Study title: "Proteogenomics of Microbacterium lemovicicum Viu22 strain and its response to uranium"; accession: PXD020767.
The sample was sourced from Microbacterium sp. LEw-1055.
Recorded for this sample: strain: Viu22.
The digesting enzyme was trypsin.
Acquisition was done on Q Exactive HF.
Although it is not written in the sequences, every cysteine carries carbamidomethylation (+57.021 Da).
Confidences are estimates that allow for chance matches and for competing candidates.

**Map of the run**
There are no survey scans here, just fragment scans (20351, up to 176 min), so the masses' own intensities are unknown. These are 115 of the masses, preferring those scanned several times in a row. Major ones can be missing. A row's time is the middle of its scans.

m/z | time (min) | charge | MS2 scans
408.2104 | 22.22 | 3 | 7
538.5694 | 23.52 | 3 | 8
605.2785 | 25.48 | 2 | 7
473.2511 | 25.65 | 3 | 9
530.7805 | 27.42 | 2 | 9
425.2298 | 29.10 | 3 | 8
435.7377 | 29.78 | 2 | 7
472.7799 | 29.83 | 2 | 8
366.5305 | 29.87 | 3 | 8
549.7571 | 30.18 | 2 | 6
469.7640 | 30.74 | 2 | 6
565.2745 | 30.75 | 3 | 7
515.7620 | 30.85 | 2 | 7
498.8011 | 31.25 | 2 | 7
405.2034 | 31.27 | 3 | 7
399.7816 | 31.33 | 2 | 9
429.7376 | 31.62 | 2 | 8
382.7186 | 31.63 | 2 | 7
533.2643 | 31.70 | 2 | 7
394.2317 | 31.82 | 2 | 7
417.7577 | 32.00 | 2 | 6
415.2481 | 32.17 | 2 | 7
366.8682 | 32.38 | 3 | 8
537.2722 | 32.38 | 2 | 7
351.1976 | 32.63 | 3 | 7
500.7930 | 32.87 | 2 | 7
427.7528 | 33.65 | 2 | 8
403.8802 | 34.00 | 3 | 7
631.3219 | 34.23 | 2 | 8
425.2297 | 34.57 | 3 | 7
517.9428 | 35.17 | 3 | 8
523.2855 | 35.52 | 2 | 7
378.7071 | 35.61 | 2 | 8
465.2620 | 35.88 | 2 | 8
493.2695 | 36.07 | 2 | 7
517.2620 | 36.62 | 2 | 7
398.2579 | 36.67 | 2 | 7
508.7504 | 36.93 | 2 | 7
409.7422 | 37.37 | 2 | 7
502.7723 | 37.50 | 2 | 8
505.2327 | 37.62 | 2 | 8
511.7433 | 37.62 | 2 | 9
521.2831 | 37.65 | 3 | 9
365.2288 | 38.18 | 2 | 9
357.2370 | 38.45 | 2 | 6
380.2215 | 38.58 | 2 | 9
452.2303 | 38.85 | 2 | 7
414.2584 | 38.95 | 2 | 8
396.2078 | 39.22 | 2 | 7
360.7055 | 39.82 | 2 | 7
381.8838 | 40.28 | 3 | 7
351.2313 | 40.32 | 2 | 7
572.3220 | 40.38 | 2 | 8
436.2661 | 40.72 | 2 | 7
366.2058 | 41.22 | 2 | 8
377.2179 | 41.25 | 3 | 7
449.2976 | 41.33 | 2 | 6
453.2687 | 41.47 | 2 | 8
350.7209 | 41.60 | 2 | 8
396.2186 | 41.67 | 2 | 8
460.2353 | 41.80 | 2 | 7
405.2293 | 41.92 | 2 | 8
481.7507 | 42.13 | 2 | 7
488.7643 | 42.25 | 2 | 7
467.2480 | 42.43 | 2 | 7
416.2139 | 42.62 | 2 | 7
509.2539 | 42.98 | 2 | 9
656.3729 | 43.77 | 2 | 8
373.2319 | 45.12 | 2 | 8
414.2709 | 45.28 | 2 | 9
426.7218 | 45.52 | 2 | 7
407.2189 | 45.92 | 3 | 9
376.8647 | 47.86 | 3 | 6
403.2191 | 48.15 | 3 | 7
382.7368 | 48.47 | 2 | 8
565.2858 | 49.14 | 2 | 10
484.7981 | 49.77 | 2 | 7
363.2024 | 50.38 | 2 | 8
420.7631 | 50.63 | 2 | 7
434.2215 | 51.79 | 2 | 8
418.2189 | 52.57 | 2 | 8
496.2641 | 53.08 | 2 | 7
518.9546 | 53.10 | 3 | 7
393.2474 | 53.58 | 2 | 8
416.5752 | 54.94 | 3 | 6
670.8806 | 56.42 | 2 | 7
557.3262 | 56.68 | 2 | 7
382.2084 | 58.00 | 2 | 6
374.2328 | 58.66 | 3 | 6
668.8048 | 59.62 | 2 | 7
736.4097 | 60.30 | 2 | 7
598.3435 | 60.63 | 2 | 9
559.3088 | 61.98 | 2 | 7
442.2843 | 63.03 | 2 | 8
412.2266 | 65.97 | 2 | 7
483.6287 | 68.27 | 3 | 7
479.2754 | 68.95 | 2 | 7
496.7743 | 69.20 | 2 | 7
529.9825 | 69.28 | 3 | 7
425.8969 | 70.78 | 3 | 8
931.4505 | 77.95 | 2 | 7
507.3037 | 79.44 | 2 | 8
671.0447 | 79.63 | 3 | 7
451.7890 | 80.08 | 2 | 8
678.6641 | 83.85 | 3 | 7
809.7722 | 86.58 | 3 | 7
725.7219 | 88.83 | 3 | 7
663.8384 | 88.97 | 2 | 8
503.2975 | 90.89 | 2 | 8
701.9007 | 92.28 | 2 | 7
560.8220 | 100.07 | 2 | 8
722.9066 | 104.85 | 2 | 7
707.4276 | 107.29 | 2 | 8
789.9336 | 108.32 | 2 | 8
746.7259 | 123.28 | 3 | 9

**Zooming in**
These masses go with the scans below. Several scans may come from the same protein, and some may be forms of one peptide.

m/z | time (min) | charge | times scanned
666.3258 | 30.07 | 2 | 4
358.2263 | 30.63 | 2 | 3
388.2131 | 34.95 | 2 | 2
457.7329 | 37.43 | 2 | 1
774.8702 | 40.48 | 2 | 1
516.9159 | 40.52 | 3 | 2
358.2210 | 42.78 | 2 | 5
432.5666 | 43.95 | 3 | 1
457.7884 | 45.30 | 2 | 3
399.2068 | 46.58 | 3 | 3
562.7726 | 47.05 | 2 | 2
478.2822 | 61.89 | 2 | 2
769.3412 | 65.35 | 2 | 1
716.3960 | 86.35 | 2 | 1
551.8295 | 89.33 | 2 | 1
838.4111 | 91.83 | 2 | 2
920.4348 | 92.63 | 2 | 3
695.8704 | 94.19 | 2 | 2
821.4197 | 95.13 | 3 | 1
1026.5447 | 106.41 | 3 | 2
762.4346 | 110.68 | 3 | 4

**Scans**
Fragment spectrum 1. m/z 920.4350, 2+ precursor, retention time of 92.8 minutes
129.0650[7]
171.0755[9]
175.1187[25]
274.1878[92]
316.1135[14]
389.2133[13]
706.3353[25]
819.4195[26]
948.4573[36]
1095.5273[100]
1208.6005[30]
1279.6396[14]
Top hit: GASTDEAIFEITTDDVR
Probability correct: 99%
Other candidates: none found
Annotated peaks:
- 129.0650: b2
- 175.1187: y1
- 274.1878: y2
- 316.1135: int. DEA
- 389.2133: y3
- 706.3353: y6
- 819.4195: y7
- 948.4573: y8
- 1095.5273: y9
- 1208.6005: y10
- 1279.6396: y11

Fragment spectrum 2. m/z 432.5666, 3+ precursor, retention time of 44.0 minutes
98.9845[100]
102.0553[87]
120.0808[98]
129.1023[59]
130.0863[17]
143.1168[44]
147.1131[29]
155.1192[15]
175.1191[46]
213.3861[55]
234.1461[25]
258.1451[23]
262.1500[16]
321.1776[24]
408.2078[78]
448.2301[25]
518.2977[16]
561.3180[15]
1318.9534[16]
Top hit: KELFAEGISSSK
Probability correct: 99%
Other candidates: none found
Annotated peaks:
- 102.0553: immonium E
- 120.0808: immonium F
- 129.1023: y1-H2O
- 130.0863: y1-NH3
- 147.1131: y1
- 234.1461: y2
- 258.1451: b2
- 321.1776: y3
- 408.2078: y4
- 518.2977: b4

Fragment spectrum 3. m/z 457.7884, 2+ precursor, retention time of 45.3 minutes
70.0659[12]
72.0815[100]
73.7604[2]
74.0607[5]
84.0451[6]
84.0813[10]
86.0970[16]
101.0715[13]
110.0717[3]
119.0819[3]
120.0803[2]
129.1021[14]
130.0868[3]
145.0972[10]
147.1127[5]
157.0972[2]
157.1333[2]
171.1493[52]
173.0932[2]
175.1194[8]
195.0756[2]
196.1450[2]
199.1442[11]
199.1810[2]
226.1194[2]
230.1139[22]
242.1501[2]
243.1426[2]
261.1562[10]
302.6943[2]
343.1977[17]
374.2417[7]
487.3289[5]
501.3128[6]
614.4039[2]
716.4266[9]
Top hit: VVTQLLNK
Probability correct: 99%
Other candidates: none found
Annotated peaks:
- 72.0815: immonium V
- 74.0607: immonium T
- 84.0451: immonium Q-NH3
- 84.0813: immonium K-NH3
- 86.0970: immonium L/I
- 101.0715: immonium Q
- 129.1021: y1-H2O
- 130.0868: y1-NH3
- 147.1127: y1
- 171.1493: a2
- 199.1442: b2
- 230.1139: int. TQ
- 242.1501: int. QL
- 261.1562: y2
- 343.1977: int. TQL
- 374.2417: y3
- 487.3289: y4
- 716.4266: y6

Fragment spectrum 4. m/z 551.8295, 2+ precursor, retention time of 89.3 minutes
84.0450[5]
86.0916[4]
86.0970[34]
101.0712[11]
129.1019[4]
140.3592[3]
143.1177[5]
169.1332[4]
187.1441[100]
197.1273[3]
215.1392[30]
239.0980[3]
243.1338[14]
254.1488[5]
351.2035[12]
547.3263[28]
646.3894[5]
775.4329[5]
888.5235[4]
Top hit: TLLEVPVGFK
Probability correct: 99%
Other candidates: none found
Annotated peaks:
- 84.0450: immonium E-H2O
- 86.0970: immonium L/I
- 129.1019: y1-H2O
- 187.1441: a2
- 197.1273: b2-H2O
- 215.1392: b2
- 243.1338: int. LE
- 254.1488: int. PVG
- 351.2035: y3
- 547.3263: y5
- 646.3894: y6
- 775.4329: y7
- 888.5235: y8

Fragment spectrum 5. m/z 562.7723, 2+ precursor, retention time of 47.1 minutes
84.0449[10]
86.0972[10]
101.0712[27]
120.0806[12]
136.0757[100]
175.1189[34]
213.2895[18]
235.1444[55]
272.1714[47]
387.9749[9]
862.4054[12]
Top hit: YVQAFDEPR
Probability correct: 90%
Other candidates: none found
Annotated peaks:
- 84.0449: immonium E-H2O
- 101.0712: immonium Q
- 120.0806: immonium F
- 136.0757: immonium Y
- 175.1189: y1
- 235.1444: a2
- 272.1714: y2
- 862.4054: y7

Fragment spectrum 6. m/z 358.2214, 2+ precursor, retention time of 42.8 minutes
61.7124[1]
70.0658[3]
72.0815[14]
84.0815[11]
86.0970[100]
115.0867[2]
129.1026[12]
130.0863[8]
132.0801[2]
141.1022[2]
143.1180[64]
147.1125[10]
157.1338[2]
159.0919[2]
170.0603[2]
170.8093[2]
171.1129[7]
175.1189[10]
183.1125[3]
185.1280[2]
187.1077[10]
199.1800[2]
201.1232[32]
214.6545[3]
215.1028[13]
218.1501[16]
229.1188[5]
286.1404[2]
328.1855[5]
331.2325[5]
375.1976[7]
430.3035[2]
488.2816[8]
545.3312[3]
Top hit: GLDVIAK
Probability correct: 99%
Other candidates: none found
Annotated peaks:
- 72.0815: immonium V
- 84.0815: immonium K-NH3
- 86.0970: immonium L/I
- 129.1026: y1-H2O
- 130.0863: y1-NH3
- 143.1180: a2
- 147.1125: y1
- 157.1338: int. IA-CO
- 171.1129: b2
- 185.1280: int. IA
- 187.1077: int. DV-CO
- 201.1232: y2-NH3
- 215.1028: int. DV
- 218.1501: y2
- 229.1188: int. LD
- 286.1404: b3
- 328.1855: int. LDV
- 331.2325: y3
- 430.3035: y4
- 545.3312: y5

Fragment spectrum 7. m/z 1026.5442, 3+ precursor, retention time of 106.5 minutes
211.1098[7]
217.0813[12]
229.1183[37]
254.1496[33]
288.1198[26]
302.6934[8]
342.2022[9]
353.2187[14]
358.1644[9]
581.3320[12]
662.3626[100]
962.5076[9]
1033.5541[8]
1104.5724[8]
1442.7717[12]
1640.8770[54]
Top hit: EVLSEAPGVVLDEVPTPLQAAGKDPSFVGR
Probability correct: 90%
Other candidates: none found
Annotated peaks:
- 211.1098: b2-H2O
- 217.0813: int. SE
- 229.1183: b2
- 254.1496: int. PGV
- 288.1198: int. SEA
- 342.2022: b3
- 353.2187: int. PGVV
- 581.3320: int. PGVVLD
- 662.3626: y6
- 962.5076: y9
- 1104.5724: y11
- 1442.7717: y14
- 1640.8770: y16

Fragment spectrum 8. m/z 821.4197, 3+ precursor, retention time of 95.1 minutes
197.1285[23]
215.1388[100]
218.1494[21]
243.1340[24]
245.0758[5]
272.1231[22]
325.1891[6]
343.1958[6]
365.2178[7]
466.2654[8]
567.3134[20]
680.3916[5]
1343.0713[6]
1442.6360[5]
Top hit: EIVDGVIDNRDAIDEQITTFAK
Probability correct: 90%
Other candidates: none found
Annotated peaks:
- 215.1388: a2
- 218.1494: y2
- 243.1340: b2
- 245.0758: int. DE
- 272.1231: int. VDG
- 325.1891: int. QIT-H2O
- 343.1958: int. QIT
- 365.2178: y3
- 466.2654: y4
- 567.3134: y5
- 680.3916: y6

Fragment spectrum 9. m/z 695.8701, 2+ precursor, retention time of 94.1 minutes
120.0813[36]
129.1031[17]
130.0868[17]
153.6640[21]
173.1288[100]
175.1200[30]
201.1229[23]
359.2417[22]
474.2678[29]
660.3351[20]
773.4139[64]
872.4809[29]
Top hit: SLGNFVLADDALR
Probability correct: 99%
Other candidates: none found
Annotated peaks:
- 120.0813: immonium F
- 173.1288: a2
- 175.1200: y1
- 201.1229: b2
- 359.2417: y3
- 474.2678: y4
- 660.3351: y6
- 773.4139: y7
- 872.4809: y8

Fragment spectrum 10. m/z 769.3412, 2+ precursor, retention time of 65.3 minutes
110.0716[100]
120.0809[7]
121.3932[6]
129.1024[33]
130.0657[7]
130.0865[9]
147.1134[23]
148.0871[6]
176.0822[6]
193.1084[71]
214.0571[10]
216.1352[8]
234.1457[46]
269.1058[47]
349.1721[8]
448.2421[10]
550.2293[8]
Top hit: HMGTNWTFDVDSK
Probability correct: 90%
Other candidates: none found
Annotated peaks:
- 110.0716: immonium H
- 120.0809: immonium F
- 129.1024: y1-H2O
- 130.0865: y1-NH3
- 147.1134: y1
- 216.1352: y2-H2O
- 234.1457: y2
- 269.1058: b2
- 349.1721: y3
- 448.2421: y4
- 550.2293: int. WTFD

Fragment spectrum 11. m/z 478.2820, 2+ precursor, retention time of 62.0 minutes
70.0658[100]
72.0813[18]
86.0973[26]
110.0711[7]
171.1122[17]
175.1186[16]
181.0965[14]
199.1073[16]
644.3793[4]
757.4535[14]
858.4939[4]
Top hit: TPLAIVDAR
Probability correct: 90%
Other candidates: none found
Annotated peaks:
- 70.0658: immonium P
- 72.0813: immonium V
- 86.0973: immonium L/I
- 171.1122: a2
- 175.1186: y1
- 181.0965: b2-H2O
- 199.1073: b2
- 644.3793: y6
- 757.4535: y7

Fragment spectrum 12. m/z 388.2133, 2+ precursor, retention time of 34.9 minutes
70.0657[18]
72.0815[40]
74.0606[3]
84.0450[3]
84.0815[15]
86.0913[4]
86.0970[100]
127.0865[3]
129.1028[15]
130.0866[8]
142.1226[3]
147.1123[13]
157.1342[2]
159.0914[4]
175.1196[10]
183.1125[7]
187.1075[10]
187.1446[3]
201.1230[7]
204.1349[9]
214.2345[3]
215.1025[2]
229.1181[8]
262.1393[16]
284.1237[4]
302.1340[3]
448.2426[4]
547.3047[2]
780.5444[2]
Top hit: LDVSVDK
Probability correct: 95%
Other candidates: none found
Annotated peaks:
- 72.0815: immonium V
- 84.0815: immonium K-NH3
- 86.0970: immonium L/I
- 129.1028: y1-H2O
- 130.0866: y1-NH3
- 147.1123: y1
- 187.1075: int. VS
- 201.1230: a2
- 215.1025: int. DV
- 229.1181: b2
- 262.1393: y2
- 284.1237: int. DVS-H2O
- 302.1340: int. DVS
- 448.2426: y4
- 547.3047: y5

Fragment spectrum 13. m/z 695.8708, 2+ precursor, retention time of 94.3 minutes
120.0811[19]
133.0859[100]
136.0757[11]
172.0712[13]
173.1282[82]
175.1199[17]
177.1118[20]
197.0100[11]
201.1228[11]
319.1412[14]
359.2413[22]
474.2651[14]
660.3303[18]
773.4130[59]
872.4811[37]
Same precursor as scan 9 and at about the same time. The peaks in common include that scan's b2, y1, y3, y4, y6, y7 and y8.
Top hit: SLGNFVLADDALR
Probability correct: 99%
Other candidates: none found
Annotated peaks:
- 120.0811: immonium F
- 172.0712: int. GN
- 173.1282: a2
- 175.1199: y1
- 201.1228: b2
- 319.1412: int. GNF
- 359.2413: y3
- 474.2651: y4
- 660.3303: y6
- 773.4130: y7
- 872.4811: y8

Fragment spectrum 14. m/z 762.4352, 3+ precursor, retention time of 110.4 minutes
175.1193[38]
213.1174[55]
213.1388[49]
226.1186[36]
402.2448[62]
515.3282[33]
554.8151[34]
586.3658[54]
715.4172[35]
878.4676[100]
Top hit: KVSVIGLPGALTAAEYEALGVAR
Probability correct: 90%
Other candidates: none found
Annotated peaks:
- 175.1193: y1
- 226.1186: int. PGA
- 402.2448: y4
- 515.3282: y5
- 586.3658: y6
- 715.4172: y7
- 878.4676: y8

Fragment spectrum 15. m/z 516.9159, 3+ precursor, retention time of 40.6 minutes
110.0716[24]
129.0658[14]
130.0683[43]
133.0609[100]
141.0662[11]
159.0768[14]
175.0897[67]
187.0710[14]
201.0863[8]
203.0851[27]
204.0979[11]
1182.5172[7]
Top hit: MADSIRDKDAELAGG
Probability correct: 60%
Other candidates: none of these, 40%
Annotated peaks:
- 129.0658: int. AG
- 133.0609: y2
- 159.0768: int. AD-CO
- 175.0897: a2
- 187.0710: int. AD
- 201.0863: int. AE
- 203.0851: b2
- 204.0979: y3

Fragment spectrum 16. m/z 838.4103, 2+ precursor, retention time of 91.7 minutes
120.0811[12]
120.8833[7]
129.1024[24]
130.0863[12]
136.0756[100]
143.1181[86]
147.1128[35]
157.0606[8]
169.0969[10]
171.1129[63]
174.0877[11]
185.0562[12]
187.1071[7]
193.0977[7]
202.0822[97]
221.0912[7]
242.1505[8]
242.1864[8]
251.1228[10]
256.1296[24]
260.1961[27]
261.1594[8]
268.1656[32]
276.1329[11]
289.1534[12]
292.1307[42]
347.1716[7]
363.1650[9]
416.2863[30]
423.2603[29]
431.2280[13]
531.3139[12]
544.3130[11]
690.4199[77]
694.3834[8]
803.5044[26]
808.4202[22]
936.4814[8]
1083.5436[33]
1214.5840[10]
Top hit: AVAGYMFQNYDGVLK
Probability correct: 99%
Other candidates: none found
Annotated peaks:
- 120.0811: immonium F
- 129.1024: y1-H2O
- 130.0863: y1-NH3
- 136.0756: immonium Y
- 143.1181: a2
- 147.1128: y1
- 171.1129: b2
- 193.0977: int. GY-CO
- 221.0912: int. GY
- 242.1505: b3
- 242.1864: y2-H2O
- 260.1961: y2
- 276.1329: int. FQ
- 292.1307: int. AGY
- 416.2863: y4
- 531.3139: y5
- 694.3834: y6
- 808.4202: y7
- 936.4814: y8
- 1083.5436: y9
- 1214.5840: y10

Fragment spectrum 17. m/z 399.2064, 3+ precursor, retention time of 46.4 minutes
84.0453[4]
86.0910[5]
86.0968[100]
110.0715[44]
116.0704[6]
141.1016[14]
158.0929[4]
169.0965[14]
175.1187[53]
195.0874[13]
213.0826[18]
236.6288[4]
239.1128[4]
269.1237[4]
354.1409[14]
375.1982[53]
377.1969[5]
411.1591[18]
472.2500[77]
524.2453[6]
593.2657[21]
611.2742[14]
Top hit: DTHGLSLPAER
Probability correct: 99%
Other candidates: none found
Annotated peaks:
- 84.0453: immonium E-H2O
- 86.0968: immonium L/I
- 110.0715: immonium H
- 141.1016: int. PA-CO
- 158.0929: y1-NH3
- 169.0965: int. PA
- 175.1187: y1
- 195.0874: int. HG
- 236.6288: y4++
- 239.1128: int. TH
- 354.1409: b3
- 375.1982: y3
- 411.1591: b4
- 472.2500: y4
- 524.2453: b5
- 593.2657: b6-H2O
- 611.2742: b6

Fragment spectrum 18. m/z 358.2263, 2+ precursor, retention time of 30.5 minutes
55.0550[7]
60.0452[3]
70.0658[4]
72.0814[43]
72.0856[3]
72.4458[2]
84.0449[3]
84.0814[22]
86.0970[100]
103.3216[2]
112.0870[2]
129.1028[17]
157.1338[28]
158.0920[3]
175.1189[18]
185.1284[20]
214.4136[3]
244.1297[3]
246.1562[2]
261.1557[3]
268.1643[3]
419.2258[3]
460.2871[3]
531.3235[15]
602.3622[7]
Top hit: LAATLAR
Probability correct: 90%
Other candidates: none found
Annotated peaks:
- 86.0970: immonium L/I
- 112.0870: immonium R-NH3
- 157.1338: a2
- 158.0920: y1-NH3
- 175.1189: y1
- 185.1284: b2
- 244.1297: int. AAT
- 246.1562: y2
- 460.2871: y4
- 531.3235: y5
- 602.3622: y6

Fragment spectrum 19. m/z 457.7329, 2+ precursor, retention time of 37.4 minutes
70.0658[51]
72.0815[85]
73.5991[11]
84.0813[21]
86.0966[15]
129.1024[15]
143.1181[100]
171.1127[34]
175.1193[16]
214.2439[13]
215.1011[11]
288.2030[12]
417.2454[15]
Top hit: AVDPDELR
Probability correct: 95%
Other candidates: none found
Annotated peaks:
- 70.0658: immonium P
- 72.0815: immonium V
- 86.0966: immonium L/I
- 143.1181: a2
- 171.1127: b2
- 175.1193: y1
- 215.1011: int. VD
- 288.2030: y2
- 417.2454: y3

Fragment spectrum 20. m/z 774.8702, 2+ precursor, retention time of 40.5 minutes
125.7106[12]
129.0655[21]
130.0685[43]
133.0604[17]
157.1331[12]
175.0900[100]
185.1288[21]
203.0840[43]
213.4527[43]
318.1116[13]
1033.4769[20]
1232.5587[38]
Top hit: MADSIRDKDAELAGG
Probability correct: 90%
Other candidates: none found
Annotated peaks:
- 129.0655: int. AG
- 133.0604: y2
- 157.1331: int. LA-CO
- 175.0900: a2
- 185.1288: int. LA
- 203.0840: b2
- 318.1116: b3
- 1232.5587: b11

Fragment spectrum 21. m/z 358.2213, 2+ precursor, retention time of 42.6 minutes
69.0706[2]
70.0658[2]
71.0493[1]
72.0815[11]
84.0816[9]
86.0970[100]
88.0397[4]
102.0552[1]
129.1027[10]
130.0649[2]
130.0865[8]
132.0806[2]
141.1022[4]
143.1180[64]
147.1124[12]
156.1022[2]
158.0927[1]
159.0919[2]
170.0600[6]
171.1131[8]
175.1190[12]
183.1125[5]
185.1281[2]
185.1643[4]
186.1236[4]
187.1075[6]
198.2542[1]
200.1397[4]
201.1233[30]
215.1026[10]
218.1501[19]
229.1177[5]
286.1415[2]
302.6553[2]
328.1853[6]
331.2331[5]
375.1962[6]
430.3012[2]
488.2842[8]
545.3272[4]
The same precursor as scan 6 and at about the same time. Recurring here: that scan's b2, b3, y1, y2, y3, y4 and y5.
Top hit: GLDVIAK
Probability correct: 99%
Other candidates: none found
Annotated peaks:
- 72.0815: immonium V
- 84.0816: immonium K-NH3
- 86.0970: immonium L/I
- 88.0397: immonium D
- 129.1027: y1-H2O
- 130.0865: y1-NH3
- 143.1180: a2
- 147.1124: y1
- 171.1131: b2
- 185.1281: int. IA
- 187.1075: int. DV-CO
- 200.1397: y2-H2O
- 201.1233: y2-NH3
- 215.1026: int. DV
- 218.1501: y2
- 229.1177: int. LD
- 286.1415: b3
- 328.1853: int. LDV
- 331.2331: y3
- 430.3012: y4
- 545.3272: y5

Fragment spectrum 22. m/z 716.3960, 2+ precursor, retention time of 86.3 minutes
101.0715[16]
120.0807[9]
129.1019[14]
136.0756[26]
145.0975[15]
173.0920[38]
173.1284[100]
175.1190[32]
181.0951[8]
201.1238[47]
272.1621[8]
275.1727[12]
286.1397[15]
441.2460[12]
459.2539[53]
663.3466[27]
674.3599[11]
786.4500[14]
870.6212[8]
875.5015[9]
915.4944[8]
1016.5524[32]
Top hit: TVADVALVGFPSAGK
Probability correct: 90%
Other candidates: none found
Annotated peaks:
- 120.0807: immonium F
- 129.1019: y1-H2O
- 173.1284: a2
- 201.1238: b2
- 272.1621: b3
- 275.1727: y3
- 286.1397: int. VAD
- 441.2460: y5-H2O
- 459.2539: y5
- 663.3466: y7
- 875.5015: y9

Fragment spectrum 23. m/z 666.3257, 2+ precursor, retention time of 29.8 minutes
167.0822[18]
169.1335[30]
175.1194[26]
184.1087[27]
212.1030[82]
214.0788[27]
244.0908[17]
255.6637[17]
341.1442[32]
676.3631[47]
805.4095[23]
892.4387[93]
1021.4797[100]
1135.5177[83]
Top hit: VPNESETAETVR
Probability correct: 99%
Other candidates: none found
Annotated peaks:
- 169.1335: a2
- 175.1194: y1
- 184.1087: int. PN-CO
- 212.1030: int. PN
- 244.0908: int. NE
- 341.1442: int. PNE
- 676.3631: y6
- 805.4095: y7
- 892.4387: y8
- 1021.4797: y9
- 1135.5177: y10

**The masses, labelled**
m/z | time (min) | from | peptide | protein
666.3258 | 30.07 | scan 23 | VPNESETAETVR | -
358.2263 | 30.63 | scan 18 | LAATLAR | guaB1
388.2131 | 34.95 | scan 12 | LDVSVDK | -
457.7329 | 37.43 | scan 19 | AVDPDELR | -
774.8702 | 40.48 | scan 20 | MADSIRDKDAELAGG | -
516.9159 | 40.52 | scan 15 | MADSIRDKDAELAGG (uncertain) | -
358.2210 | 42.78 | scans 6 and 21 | GLDVIAK | -
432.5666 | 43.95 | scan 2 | KELFAEGISSSK | guaB1
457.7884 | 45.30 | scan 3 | VVTQLLNK | -
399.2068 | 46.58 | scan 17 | DTHGLSLPAER | Phosphoglucomutase, alpha-D-glucose phosphate-specific (A0A2T7WSI5)
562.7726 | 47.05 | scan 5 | YVQAFDEPR | -
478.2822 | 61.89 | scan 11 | TPLAIVDAR | -
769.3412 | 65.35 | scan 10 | HMGTNWTFDVDSK | -
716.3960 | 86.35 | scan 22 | TVADVALVGFPSAGK | obgE
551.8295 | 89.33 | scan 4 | TLLEVPVGFK | Phosphoglucomutase, alpha-D-glucose phosphate-specific (A0A2T7WSI5)
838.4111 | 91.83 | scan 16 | AVAGYMFQNYDGVLK | -
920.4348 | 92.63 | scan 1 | GASTDEAIFEITTDDVR | -
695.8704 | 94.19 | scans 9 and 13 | SLGNFVLADDALR | -
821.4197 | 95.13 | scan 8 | EIVDGVIDNRDAIDEQITTFAK | -
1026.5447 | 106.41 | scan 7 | EVLSEAPGVVLDEVPTPLQAAGKDPSFVGR | -
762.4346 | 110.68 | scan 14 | KVSVIGLPGALTAAEYEALGVAR | -

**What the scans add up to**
- Scans 2 and 18: 2 peptides of GMP reductase (guaB1, A0A2T7WXU0, Microbacterium testaceum). These scans cover residues 59-65 and 415-426 of its 486 residues.
- Scans 4 and 17: 2 peptides of Phosphoglucomutase, alpha-D-glucose phosphate-specific (DC432_05495, A0A2T7WSI5, Microbacterium testaceum). These scans cover residues 84-94 and 367-376 of its 548 residues.